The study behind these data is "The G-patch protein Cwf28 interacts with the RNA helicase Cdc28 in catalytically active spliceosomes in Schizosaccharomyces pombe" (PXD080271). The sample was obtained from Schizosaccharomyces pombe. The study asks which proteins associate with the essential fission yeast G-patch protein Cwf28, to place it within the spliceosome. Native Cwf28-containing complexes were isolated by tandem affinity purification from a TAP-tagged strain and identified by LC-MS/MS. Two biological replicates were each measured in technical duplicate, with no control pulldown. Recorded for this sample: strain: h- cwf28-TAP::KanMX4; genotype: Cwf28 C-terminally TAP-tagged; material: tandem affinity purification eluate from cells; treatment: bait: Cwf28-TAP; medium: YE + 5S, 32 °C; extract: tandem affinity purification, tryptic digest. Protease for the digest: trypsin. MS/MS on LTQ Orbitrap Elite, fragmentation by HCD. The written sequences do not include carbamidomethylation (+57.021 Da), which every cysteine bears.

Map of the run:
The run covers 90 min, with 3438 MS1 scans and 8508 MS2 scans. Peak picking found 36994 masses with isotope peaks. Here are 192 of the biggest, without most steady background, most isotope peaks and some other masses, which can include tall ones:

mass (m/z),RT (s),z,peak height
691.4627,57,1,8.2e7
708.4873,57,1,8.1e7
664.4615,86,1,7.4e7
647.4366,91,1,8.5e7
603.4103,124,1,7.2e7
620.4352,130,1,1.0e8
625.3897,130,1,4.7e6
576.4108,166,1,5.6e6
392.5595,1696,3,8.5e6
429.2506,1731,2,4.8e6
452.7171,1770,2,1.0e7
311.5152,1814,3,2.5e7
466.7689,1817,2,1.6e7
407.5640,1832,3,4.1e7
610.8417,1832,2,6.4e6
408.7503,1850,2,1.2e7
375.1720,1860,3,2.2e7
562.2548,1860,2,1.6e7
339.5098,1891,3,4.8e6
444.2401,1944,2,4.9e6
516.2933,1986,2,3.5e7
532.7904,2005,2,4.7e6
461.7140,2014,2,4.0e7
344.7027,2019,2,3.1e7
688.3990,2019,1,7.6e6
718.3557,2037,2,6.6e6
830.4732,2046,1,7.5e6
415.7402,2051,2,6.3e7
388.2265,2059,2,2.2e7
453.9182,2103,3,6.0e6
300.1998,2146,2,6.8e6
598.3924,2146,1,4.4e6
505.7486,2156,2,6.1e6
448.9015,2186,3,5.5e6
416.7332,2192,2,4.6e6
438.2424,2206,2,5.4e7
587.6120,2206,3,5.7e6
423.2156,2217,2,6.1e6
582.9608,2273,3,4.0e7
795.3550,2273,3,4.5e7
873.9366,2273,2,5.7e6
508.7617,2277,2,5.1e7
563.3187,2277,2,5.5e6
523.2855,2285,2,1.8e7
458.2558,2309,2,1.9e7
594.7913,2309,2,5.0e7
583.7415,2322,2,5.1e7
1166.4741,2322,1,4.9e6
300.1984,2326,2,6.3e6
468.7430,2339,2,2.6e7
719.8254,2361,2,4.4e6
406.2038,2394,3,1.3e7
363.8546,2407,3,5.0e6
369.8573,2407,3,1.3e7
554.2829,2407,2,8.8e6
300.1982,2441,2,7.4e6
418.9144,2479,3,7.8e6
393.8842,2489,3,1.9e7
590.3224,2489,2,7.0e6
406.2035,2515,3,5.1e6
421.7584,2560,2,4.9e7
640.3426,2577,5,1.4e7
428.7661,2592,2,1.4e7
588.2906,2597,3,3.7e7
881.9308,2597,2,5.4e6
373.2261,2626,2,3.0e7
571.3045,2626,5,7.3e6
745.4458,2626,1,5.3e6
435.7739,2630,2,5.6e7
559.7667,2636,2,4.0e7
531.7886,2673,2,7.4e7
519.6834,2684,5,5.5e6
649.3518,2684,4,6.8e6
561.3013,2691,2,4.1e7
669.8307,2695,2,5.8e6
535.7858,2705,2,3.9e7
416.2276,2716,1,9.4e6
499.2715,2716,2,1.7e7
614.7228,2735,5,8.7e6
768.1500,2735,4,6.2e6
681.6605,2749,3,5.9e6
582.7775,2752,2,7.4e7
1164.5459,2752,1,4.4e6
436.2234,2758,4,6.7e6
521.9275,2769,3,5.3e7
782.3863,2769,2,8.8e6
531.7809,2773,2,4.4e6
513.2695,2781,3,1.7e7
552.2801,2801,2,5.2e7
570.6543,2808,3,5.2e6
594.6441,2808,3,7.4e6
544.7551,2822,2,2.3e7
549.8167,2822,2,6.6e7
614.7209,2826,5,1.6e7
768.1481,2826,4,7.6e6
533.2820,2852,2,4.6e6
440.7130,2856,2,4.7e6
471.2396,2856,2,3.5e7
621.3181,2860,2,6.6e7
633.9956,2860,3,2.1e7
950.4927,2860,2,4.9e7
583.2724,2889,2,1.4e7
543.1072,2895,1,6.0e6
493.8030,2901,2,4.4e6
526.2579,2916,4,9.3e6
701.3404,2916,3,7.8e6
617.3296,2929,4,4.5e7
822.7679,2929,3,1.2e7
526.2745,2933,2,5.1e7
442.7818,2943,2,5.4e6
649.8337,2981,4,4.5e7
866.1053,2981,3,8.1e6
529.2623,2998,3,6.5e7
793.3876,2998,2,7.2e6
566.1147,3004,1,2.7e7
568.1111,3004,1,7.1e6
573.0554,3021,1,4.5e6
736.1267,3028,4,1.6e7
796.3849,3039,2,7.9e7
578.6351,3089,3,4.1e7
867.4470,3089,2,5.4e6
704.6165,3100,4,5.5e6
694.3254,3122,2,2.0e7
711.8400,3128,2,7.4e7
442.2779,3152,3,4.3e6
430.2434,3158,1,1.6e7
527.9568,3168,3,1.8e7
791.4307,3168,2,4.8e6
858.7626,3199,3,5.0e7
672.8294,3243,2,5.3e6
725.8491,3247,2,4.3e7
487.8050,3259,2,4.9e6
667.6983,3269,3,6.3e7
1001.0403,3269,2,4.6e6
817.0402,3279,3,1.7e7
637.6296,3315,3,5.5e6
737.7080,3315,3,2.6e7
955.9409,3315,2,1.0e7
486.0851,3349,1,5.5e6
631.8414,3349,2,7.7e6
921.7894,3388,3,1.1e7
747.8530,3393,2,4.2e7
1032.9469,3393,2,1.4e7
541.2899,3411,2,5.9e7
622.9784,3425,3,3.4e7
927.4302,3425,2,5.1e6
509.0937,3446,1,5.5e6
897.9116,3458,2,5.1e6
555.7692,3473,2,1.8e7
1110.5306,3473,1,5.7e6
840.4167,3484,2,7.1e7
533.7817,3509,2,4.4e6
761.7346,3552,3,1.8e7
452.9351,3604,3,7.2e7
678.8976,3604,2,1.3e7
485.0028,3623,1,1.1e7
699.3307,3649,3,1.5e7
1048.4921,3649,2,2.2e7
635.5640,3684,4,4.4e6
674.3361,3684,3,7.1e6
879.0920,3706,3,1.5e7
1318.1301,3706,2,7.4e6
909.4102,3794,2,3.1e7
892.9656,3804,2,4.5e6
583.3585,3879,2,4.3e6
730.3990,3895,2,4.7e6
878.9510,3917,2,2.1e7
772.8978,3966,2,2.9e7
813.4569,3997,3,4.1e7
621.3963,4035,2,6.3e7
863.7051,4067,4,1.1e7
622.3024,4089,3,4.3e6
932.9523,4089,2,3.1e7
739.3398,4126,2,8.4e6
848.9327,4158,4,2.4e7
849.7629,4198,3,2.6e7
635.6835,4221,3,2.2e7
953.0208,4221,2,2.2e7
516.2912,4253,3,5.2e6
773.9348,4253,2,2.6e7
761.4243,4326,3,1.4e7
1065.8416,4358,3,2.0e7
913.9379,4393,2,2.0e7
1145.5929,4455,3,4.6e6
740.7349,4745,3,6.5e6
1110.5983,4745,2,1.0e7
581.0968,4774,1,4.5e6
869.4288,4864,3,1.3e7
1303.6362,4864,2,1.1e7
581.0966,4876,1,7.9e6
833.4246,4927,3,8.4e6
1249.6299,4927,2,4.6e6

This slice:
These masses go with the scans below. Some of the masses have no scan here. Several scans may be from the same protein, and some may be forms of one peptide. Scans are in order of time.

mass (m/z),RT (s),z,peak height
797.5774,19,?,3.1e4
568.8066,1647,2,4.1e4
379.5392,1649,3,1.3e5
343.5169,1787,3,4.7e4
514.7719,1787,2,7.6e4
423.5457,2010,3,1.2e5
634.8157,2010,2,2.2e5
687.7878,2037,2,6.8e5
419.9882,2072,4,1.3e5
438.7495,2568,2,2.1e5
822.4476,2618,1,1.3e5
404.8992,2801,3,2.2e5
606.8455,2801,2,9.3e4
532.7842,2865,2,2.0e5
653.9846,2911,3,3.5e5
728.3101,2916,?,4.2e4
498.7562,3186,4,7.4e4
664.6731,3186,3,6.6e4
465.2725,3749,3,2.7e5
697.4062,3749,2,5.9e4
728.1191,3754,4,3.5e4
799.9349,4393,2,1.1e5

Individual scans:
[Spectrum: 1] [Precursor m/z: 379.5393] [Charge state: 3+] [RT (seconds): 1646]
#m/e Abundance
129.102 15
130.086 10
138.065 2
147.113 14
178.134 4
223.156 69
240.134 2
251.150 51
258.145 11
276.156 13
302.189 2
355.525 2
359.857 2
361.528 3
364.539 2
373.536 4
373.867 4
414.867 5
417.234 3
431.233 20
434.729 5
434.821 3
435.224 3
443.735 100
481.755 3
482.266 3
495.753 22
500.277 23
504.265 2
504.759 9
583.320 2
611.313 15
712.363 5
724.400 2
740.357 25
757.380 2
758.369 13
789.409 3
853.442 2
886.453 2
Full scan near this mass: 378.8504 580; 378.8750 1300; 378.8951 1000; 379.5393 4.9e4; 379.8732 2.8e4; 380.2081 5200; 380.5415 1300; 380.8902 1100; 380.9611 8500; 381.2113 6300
Top candidate: HIPVREEEK
Estimated probability: 99%
Runners-up: n/a
From: Pre-mRNA-splicing factor brr2 (brr2, Q9UT24)
Fragment ions: 129.102 [y1-H2O] | 130.086 [y1-NH3] | 147.113 [y1] | 223.156 [a2] | 251.150 [b2] | 258.145 [y2-H2O] | 276.156 [y2] | 302.189 [b5^2] | 373.536 [p-H2O^3] | 373.867 [p-NH3^3] | 431.233 [b7^2] | 434.729 [y7-H2O^2] | 435.224 [y7-NH3^2] | 443.735 [y7^2] | 495.753 [b8^2] | 500.277 [y8^2] | 611.313 [int PVREE] | 740.357 [int PVREEE] | 789.409 [y6]

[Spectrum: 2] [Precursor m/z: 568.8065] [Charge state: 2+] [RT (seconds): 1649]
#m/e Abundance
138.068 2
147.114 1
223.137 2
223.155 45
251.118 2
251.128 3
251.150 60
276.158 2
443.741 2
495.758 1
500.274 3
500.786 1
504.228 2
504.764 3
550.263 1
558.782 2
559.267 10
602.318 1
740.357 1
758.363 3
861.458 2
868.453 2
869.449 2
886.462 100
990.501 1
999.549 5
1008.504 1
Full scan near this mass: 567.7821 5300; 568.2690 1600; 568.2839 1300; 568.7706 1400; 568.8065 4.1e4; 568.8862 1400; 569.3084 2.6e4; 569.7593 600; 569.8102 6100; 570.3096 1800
Same neutral mass as scan 1, at another charge and at about the same time. Recurring here: that scan's b2, b8^2, y1, y2, y7^2 and y8^2.
Top candidate: HIPVREEEK
Estimated probability: 98%
Runners-up: n/a
From: Pre-mRNA-splicing factor brr2 (brr2, Q9UT24)
Fragment ions: 147.114 [y1] | 223.155 [a2] | 251.150 [b2] | 276.158 [y2] | 443.741 [y7^2] | 495.758 [b8^2] | 500.274 [y8^2] | 740.357 [int PVREEE] | 861.458 [b7] | 868.453 [y7-H2O] | 869.449 [y7-NH3] | 886.462 [y7] | 990.501 [b8] | 999.549 [y8]

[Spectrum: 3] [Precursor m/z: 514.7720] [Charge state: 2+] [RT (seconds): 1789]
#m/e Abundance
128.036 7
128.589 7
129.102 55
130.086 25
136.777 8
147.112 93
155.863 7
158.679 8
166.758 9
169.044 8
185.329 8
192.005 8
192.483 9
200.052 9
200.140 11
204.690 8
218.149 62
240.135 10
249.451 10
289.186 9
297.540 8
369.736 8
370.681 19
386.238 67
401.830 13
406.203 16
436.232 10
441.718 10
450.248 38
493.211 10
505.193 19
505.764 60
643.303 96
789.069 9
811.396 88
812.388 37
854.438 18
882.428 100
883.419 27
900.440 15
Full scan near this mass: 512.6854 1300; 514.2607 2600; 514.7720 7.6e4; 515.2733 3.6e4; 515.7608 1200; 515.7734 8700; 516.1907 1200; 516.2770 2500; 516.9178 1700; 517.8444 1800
Top candidate: ERLDEPAAK
Estimated probability: 95%
Runners-up: n/a
From: Pre-mRNA-splicing factor brr2 (brr2, Q9UT24)
Fragment ions: 129.102 [y1-H2O] | 130.086 [y1-NH3] | 147.112 [y1] | 200.140 [y2-H2O] | 218.149 [y2] | 240.135 [int PAA] | 289.186 [y3] | 370.681 [b6^2] | 386.238 [y4] | 406.203 [b7^2] | 441.718 [b8^2] | 450.248 [y8^2] | 505.764 [p-H2O^2] | 643.303 [b5] | 811.396 [b7] | 854.438 [a8] | 882.428 [b8]

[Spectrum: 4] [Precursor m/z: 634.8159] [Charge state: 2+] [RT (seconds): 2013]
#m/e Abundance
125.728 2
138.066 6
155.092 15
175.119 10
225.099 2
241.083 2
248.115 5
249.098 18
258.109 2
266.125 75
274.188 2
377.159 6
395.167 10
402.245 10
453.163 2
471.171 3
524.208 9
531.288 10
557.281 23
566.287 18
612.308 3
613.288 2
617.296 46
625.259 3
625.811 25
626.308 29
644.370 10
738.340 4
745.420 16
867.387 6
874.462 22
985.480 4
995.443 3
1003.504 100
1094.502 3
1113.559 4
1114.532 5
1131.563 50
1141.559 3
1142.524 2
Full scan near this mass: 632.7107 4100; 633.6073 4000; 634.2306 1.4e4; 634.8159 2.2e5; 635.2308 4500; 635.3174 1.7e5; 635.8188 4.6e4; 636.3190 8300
Top candidate: HQEETLEQVR
Estimated probability: 99%
Runners-up: n/a
From: Pre-mRNA-splicing factor brr2 (brr2, Q9UT24)
Fragment ions: 175.119 [y1] | 248.115 [b2-H2O] | 249.098 [b2-NH3] | 258.109 [int QE] | 266.125 [b2] | 274.188 [y2] | 377.159 [b3-H2O] | 395.167 [b3] | 402.245 [y3] | 524.208 [b4] | 531.288 [y4] | 557.281 [y9-H2O^2] | 566.287 [y9^2] | 625.259 [b5] | 625.811 [p-H2O^2] | 626.308 [p-H2O^2 iso1] | 644.370 [y5] | 738.340 [b6] | 745.420 [y6] | 867.387 [b7] | 874.462 [y7] | 995.443 [b8] | 1003.504 [y8] | 1094.502 [b9] | 1113.559 [y9-H2O] | 1114.532 [y9-NH3] | 1131.563 [y9]

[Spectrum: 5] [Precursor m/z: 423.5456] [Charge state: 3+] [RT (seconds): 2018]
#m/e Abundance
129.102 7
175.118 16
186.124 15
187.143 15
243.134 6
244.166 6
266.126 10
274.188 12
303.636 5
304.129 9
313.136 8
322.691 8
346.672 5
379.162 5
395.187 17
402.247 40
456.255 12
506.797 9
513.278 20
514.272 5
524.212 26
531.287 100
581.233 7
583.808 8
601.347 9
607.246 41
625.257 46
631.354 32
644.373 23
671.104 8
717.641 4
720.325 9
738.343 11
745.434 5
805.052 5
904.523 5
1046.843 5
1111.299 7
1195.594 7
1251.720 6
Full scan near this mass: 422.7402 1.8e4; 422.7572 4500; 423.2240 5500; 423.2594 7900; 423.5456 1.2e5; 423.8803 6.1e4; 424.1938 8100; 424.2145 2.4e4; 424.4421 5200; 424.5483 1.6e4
Same neutral mass as scan 4, in a different charge state and at about the same time. The peaks in common include scan 4's b4, b5, b6, y1, y2, y3, y4 and y5.
Top candidate: HQEETLEQVR
Estimated probability: 99%
Runners-up: n/a
From: Pre-mRNA-splicing factor brr2 (brr2, Q9UT24)
Fragment ions: 175.118 [y1] | 243.134 [int LE] | 266.126 [b2] | 274.188 [y2] | 304.129 [b5-H2O^2] | 313.136 [b5^2] | 322.691 [y5^2] | 402.247 [y3] | 513.278 [y4-H2O] | 524.212 [b4] | 531.287 [y4] | 607.246 [b5-H2O] | 625.257 [b5] | 644.373 [y5] | 720.325 [b6-H2O] | 738.343 [b6]

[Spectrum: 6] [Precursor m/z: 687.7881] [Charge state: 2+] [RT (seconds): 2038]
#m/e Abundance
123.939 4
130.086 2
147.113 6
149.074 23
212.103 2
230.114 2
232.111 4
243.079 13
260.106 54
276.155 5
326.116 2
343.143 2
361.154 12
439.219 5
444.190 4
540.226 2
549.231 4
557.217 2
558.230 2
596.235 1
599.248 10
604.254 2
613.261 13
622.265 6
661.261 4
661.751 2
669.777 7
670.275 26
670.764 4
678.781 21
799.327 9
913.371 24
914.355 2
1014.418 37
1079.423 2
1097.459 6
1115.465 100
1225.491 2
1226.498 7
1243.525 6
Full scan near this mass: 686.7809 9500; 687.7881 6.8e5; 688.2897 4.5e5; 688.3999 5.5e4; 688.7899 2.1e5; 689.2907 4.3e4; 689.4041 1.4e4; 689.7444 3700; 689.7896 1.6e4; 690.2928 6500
Top candidate: MQTTNEACYEK
Estimated probability: 99%
Runners-up: n/a
From: Pre-mRNA-splicing factor brr2 (brr2, Q9UT24)
Fragment ions: 130.086 [y1-NH3] | 147.113 [y1] | 212.103 [int QT-H2O] | 230.114 [int QT] | 232.111 [a2] | 243.079 [b2-NH3] | 260.106 [b2] | 276.155 [y2] | 343.143 [b3-H2O] | 361.154 [b3] | 439.219 [y3] | 444.190 [b4-H2O] | 549.231 [y9-H2O^2] | 558.230 [y9^2] | 599.248 [y4] | 613.261 [y10-H2O^2] | 622.265 [y10^2] | 678.781 [p-H2O^2] | 799.327 [y6] | 913.371 [y7] | 1014.418 [y8] | 1097.459 [y9-H2O] | 1115.465 [y9] | 1226.498 [y10-NH3] | 1243.525 [y10]

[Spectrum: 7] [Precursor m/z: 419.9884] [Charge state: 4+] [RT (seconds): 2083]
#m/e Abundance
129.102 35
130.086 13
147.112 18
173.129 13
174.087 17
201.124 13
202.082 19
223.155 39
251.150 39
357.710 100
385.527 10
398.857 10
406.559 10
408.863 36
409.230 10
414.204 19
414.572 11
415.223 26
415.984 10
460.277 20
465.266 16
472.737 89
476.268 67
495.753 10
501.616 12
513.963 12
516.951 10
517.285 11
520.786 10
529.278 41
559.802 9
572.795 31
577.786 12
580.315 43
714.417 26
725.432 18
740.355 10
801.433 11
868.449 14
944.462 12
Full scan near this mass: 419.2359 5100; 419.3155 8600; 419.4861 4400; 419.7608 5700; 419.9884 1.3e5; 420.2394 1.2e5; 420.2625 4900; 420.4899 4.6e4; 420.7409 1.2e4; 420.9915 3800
Against scan 2, the neutral mass is about 540.33 Da heavier. Shared peaks include that scan's b2, b8^2 and y1.
Top candidate: HIPVREEEKVELAK
Estimated probability: 90%
Runners-up: n/a
From: Pre-mRNA-splicing factor brr2 (brr2, Q9UT24)
Fragment ions: 129.102 [y1-H2O] | 130.086 [y1-NH3] | 147.112 [y1] | 201.124 [y2-NH3] | 223.155 [a2] | 251.150 [b2] | 406.559 [b10^3] | 460.277 [y4] | 476.268 [y12^3] | 495.753 [b8^2] | 513.963 [y13^3] | 529.278 [y9-NH3^2] | 559.802 [b9^2] | 740.355 [int PVREEE]

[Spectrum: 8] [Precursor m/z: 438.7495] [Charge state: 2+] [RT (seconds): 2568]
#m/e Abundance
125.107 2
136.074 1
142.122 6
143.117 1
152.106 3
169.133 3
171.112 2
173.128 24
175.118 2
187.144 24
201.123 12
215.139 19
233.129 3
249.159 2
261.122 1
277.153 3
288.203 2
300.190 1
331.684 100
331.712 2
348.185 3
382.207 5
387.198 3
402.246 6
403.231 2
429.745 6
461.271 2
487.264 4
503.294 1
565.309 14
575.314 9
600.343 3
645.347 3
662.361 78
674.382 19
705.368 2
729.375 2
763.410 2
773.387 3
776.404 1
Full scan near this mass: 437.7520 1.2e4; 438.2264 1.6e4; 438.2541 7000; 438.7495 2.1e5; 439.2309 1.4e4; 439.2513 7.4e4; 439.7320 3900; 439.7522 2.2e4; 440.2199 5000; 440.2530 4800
Top candidate: LTPYNIR
Estimated probability: 99%
Runners-up: n/a
From: Pre-mRNA-splicing factor brr2 (brr2, Q9UT24)
Fragment ions: 136.074 [imm. Y] | 175.118 [y1] | 187.144 [a2] | 215.139 [b2] | 233.129 [int PY-CO] | 261.122 [int PY] | 288.203 [y2] | 331.684 [y5^2] | 382.207 [y6^2] | 402.246 [y3] | 429.745 [p-H2O^2] | 565.309 [y4] | 662.361 [y5] | 763.410 [y6]

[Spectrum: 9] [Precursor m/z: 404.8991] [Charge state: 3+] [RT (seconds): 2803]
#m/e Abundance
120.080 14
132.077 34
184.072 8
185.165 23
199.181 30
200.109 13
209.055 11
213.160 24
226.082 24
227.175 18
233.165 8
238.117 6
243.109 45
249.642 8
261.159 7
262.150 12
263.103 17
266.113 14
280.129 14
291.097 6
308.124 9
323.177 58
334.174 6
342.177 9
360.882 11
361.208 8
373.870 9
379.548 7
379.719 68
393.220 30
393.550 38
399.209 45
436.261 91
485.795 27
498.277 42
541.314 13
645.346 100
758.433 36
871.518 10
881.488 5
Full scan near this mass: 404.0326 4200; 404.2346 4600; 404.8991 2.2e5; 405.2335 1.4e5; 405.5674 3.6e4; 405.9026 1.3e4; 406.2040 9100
Top candidate: NQVLIFVHSR
Estimated probability: 99%
Runners-up: n/a
From: Pre-mRNA-splicing factor brr2 (brr2, Q9UT24)
Fragment ions: 120.080 [imm. F] | 185.165 [int VL-CO] | 199.181 [int LI-CO] | 200.109 [y3^2] | 213.160 [int VL] | 226.082 [b2-NH3] | 227.175 [int LI] | 233.165 [int IF-CO] | 243.109 [b2] | 249.642 [y4^2] | 261.159 [int IF] | 262.150 [y2] | 323.177 [y5^2] | 342.177 [b3] | 379.719 [y6^2] | 399.209 [y3] | 436.261 [y7^2] | 485.795 [y8^2] | 498.277 [y4] | 541.314 [y9-NH3^2] | 645.346 [y5] | 758.433 [y6] | 871.518 [y7]

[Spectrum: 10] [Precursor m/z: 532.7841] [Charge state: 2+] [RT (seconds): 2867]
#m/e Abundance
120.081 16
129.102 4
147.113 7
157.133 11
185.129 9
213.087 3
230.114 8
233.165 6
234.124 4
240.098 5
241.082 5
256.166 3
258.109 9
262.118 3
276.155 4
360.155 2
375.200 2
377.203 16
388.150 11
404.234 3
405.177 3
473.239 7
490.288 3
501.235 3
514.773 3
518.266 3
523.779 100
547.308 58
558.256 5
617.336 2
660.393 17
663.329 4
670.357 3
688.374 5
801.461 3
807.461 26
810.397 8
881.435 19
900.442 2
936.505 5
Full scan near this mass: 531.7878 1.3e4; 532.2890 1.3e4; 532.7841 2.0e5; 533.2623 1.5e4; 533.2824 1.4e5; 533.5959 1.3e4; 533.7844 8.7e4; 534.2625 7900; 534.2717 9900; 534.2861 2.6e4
Top candidate: QEFIGITEK
Estimated probability: 99%
Runners-up: n/a
From: Pre-mRNA-splicing factor brr2 (brr2, Q9UT24)
Fragment ions: 120.081 [imm. F] | 129.102 [y1-H2O] | 147.113 [y1] | 230.114 [a2] | 240.098 [b2-H2O] | 241.082 [b2-NH3] | 258.109 [b2] | 276.155 [y2] | 377.203 [y3] | 388.150 [b3-NH3] | 404.234 [y7^2] | 405.177 [b3] | 490.288 [y4] | 501.235 [b4-NH3] | 518.266 [b4] | 523.779 [p-H2O^2] | 547.308 [y5] | 558.256 [b5-NH3] | 660.393 [y6] | 670.357 [b6-H2O] | 688.374 [b6] | 807.461 [y7] | 900.442 [b8-H2O] | 936.505 [y8]
Probably co-isolated: ALAFNSISDK, charge 2, m/z 533.28; its peaks: 185.129 [b2] | 256.166 [b3] | 663.329 [y6] | 810.397 [y7] | 881.435 [y8]

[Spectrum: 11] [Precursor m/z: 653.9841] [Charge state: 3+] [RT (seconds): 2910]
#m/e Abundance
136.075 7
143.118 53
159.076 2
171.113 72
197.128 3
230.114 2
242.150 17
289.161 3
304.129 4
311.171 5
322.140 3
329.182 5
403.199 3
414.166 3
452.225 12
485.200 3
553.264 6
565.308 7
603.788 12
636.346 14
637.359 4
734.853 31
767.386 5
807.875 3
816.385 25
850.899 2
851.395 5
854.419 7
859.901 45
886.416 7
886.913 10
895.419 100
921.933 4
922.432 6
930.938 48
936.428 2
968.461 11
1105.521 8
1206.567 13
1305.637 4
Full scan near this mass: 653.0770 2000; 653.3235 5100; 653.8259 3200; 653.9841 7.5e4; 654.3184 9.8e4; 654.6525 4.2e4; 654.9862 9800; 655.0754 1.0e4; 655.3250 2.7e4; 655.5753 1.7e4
Top candidate: VAASYYVTHNSMAIYNR
Estimated probability: 99%
Runners-up: n/a
From: Pre-mRNA-splicing factor brr2 (brr2, Q9UT24)
Fragment ions: 136.075 [imm. Y] | 143.118 [a2] | 159.076 [int AS] | 171.113 [b2] | 230.114 [int AAS] | 242.150 [b3] | 289.161 [y2] | 304.129 [int ASY-H2O] | 311.171 [b4-H2O] | 322.140 [int ASY] | 329.182 [b4] | 403.199 [int SMAI] | 414.166 [int SYY] | 452.225 [y3] | 485.200 [int ASYY] | 553.264 [y9^2] | 565.308 [y4] | 603.788 [y10^2] | 636.346 [y5] | 734.853 [y12^2] | 767.386 [y6] | 807.875 [y13-NH3^2] | 816.385 [y13^2] | 850.899 [y14-H2O^2] | 851.395 [y14-NH3^2] | 854.419 [y7] | 859.901 [y14^2] | 886.416 [y15-H2O^2] | 886.913 [y15-NH3^2] | 895.419 [y15^2] | 921.933 [y16-H2O^2] | 922.432 [y16-NH3^2] | 930.938 [y16^2] | 968.461 [y8] | 1105.521 [y9] | 1206.567 [y10] | 1305.637 [y11]

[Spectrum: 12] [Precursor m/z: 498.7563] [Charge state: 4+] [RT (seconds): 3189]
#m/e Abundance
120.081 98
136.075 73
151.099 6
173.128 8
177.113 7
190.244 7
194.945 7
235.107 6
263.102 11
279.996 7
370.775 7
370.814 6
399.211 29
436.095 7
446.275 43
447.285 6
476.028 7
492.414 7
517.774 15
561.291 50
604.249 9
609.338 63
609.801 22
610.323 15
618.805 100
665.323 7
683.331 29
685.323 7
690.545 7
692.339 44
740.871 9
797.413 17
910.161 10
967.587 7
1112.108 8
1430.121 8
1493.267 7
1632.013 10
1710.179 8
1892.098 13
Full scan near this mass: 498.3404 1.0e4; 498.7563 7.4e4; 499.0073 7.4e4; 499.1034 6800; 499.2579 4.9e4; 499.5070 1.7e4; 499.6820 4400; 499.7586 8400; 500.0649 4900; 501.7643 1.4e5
Top candidate: KGLFYFDSTYRPCPLK
Estimated probability: 90%
Runners-up: n/a
From: Pre-mRNA-splicing factor brr2 (brr2, Q9UT24)
Fragment ions: 120.081 [imm. F] | 136.075 [imm. Y] | 235.107 [int FD-CO] | 263.102 [int FD] | 446.275 [b4] | 517.774 [y8^2] | 561.291 [y9^2] | 609.338 [b5] | 609.801 [y10-H2O^2] | 618.805 [y10^2] | 683.331 [y11-H2O^2] | 692.339 [y11^2]

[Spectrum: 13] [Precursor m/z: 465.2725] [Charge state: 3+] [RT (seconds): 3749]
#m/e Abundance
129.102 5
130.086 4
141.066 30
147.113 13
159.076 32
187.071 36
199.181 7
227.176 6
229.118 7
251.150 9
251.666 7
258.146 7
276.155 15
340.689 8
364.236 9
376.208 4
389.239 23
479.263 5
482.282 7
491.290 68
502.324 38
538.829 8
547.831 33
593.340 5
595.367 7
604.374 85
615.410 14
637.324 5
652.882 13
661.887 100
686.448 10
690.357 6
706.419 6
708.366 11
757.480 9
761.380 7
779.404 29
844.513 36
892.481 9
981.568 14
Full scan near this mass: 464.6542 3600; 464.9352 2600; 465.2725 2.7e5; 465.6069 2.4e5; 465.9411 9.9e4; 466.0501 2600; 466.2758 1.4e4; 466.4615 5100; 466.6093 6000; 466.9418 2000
Top candidate: ADLLHSAAILLEK
Estimated probability: 99%
Runners-up: n/a
From: Pre-mRNA-splicing factor brr2 (brr2, Q9UT24)
Fragment ions: 129.102 [y1-H2O] | 130.086 [y1-NH3] | 147.113 [y1] | 159.076 [a2] | 187.071 [b2] | 199.181 [int LL-CO] | 227.176 [int LL] | 229.118 [int DL] | 251.150 [int LH] | 251.666 [y4^2] | 258.146 [y2-H2O] | 276.155 [y2] | 364.236 [int LLH] | 389.239 [y3] | 479.263 [int DLLH] | 482.282 [y9-H2O^2] | 491.290 [y9^2] | 502.324 [y4] | 538.829 [y10-H2O^2] | 547.831 [y10^2] | 595.367 [y11-H2O^2] | 604.374 [y11^2] | 615.410 [y5] | 637.324 [b6] | 652.882 [y12-H2O^2] | 661.887 [y12^2] | 686.448 [y6] | 690.357 [b7-H2O] | 708.366 [b7] | 757.480 [y7] | 779.404 [b8] | 844.513 [y8] | 892.481 [b9] | 981.568 [y9]

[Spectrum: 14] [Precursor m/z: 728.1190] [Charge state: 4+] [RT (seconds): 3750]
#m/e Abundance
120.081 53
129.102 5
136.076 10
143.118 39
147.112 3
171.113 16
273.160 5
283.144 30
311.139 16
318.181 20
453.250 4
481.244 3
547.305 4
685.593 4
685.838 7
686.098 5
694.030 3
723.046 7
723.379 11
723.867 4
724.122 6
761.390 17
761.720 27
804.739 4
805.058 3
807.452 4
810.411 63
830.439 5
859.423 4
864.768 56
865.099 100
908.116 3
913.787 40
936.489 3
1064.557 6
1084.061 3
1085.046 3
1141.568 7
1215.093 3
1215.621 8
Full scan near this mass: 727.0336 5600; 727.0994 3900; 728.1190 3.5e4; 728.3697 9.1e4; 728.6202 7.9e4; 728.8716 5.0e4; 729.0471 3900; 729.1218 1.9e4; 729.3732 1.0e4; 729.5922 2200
Relative to scan 10, the neutral mass is about 1844.89 Da heavier. Recurring here: that scan's y1, y5, y7 and y8.
Top candidate: GLFYFDSTYRPCPLKQEFIGITEK
Estimated probability: 99%
Runners-up: n/a
From: Pre-mRNA-splicing factor brr2 (brr2, Q9UT24)
Fragment ions: 120.081 [imm. F] | 129.102 [y1-H2O] | 136.076 [imm. Y] | 143.118 [a2] | 147.112 [y1] | 171.113 [b2] | 283.144 [int FY-CO] | 311.139 [int FY] | 318.181 [b3] | 453.250 [a4] | 481.244 [b4] | 547.305 [y5] | 685.593 [y22^4] | 685.838 [y22^4 iso1] | 694.030 [y17^3] | 723.046 [y18^3] | 723.379 [y18^3 iso1] | 723.867 [p-NH3^4] | 724.122 [p-NH3^4 iso1] | 761.390 [y19^3] | 761.720 [y19^3 iso1] | 807.452 [y7] | 810.411 [y20^3] | 830.439 [y14^2] | 864.768 [y21^3] | 865.099 [y21^3 iso1] | 913.787 [y22^3] | 936.489 [y8] | 1064.557 [y9] | 1084.061 [y18^2] | 1141.568 [y19^2] | 1215.093 [y20^2]

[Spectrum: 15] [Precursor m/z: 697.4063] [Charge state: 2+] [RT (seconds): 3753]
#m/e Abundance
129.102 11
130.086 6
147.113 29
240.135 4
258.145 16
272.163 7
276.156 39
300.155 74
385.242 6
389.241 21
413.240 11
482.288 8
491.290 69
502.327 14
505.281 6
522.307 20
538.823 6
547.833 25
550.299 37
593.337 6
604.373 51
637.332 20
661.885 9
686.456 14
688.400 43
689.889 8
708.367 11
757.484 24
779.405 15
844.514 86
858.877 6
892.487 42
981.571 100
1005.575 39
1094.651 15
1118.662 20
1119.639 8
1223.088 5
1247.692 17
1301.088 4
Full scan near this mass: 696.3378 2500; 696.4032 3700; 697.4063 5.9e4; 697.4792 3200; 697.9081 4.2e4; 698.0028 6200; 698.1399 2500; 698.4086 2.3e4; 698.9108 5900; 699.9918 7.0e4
The same neutral mass as scan 13, at another charge and at about the same time. The peaks in common include that scan's y4, y7, y8, y9, y9^2, y10^2, y11^2 and y12^2.
Top candidate: ADLLHSAAILLEK
Estimated probability: 99%
Runners-up: n/a
From: Pre-mRNA-splicing factor brr2 (brr2, Q9UT24)
Fragment ions: 129.102 [y1-H2O] | 130.086 [y1-NH3] | 147.113 [y1] | 258.145 [y2-H2O] | 272.163 [a3] | 276.156 [y2] | 300.155 [b3] | 385.242 [a4] | 389.241 [y3] | 413.240 [b4] | 482.288 [y9-H2O^2] | 491.290 [y9^2] | 502.327 [y4] | 522.307 [a5] | 538.823 [y10-H2O^2] | 547.833 [y10^2] | 550.299 [b5] | 604.373 [y11^2] | 637.332 [b6] | 661.885 [y12^2] | 688.400 [p-H2O^2] | 708.367 [b7] | 757.484 [y7] | 779.405 [b8] | 844.514 [y8] | 892.487 [b9] | 981.571 [y9] | 1005.575 [b10] | 1094.651 [y10] | 1118.662 [b11] | 1247.692 [b12]

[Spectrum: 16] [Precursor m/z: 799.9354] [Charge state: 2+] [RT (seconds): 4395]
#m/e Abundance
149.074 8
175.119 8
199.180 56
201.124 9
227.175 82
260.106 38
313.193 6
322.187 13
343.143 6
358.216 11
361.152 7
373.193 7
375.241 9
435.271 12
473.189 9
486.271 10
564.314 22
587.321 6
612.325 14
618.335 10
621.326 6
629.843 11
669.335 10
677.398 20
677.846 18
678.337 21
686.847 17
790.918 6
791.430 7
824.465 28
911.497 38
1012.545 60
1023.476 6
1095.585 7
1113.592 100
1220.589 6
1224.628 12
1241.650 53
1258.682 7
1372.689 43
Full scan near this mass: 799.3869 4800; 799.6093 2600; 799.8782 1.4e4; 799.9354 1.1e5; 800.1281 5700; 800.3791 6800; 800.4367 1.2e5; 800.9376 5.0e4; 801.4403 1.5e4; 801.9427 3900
Top candidate: LLMQTTSFIELFR
Estimated probability: 99%
Runners-up: n/a
From: Pre-mRNA-splicing factor brr2 (brr2, Q9UT24)
Fragment ions: 175.119 [y1] | 199.180 [a2] | 227.175 [b2] | 260.106 [int MQ] | 322.187 [y2] | 343.143 [int MQT-H2O] | 358.216 [b3] | 361.152 [int MQT] | 435.271 [y3] | 486.271 [b4] | 564.314 [y4] | 587.321 [b5] | 612.325 [y10-H2O^2] | 621.326 [y10^2] | 677.398 [y5] | 677.846 [y11-H2O^2] | 678.337 [y11-NH3^2] | 686.847 [y11^2] | 824.465 [y6] | 911.497 [y7] | 1012.545 [y8] | 1095.585 [y9-H2O] | 1113.592 [y9] | 1224.628 [y10-NH3] | 1241.650 [y10] | 1372.689 [y11]

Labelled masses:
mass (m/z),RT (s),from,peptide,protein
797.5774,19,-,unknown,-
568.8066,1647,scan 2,HIPVREEEK,brr2
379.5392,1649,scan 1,HIPVREEEK,brr2
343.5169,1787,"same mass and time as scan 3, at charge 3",ERLDEPAAK,brr2
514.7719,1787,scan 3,ERLDEPAAK,brr2
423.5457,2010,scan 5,HQEETLEQVR,brr2
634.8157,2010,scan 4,HQEETLEQVR,brr2
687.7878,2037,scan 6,MQTTNEACYEK,brr2
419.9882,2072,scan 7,HIPVREEEKVELAK,brr2
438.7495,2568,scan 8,LTPYNIR,brr2
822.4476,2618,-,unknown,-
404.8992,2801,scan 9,NQVLIFVHSR,brr2
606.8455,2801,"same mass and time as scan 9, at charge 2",NQVLIFVHSR,brr2
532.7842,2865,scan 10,QEFIGITEK,brr2
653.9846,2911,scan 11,VAASYYVTHNSMAIYNR,brr2
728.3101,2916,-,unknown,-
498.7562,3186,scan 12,KGLFYFDSTYRPCPLK,brr2
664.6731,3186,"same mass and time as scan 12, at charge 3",KGLFYFDSTYRPCPLK,brr2
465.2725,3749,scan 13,ADLLHSAAILLEK,brr2
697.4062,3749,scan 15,ADLLHSAAILLEK,brr2
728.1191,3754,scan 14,GLFYFDSTYRPCPLKQEFIGITEK,brr2
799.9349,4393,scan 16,LLMQTTSFIELFR,brr2

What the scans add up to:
- Scans 1, 2, 3, 4, 5, 6, 7, 8, 9, 10, 11, 12, 13, 14, 15 and 16: 13 peptides of Pre-mRNA-splicing factor brr2 (brr2, Q9UT24). These scans cover residues 598-604, 677-686, 710-734, 740-750, 758-767, 992-1004, 1025-1054, 1064-1077 and 1088-1096 of its 2176 residues.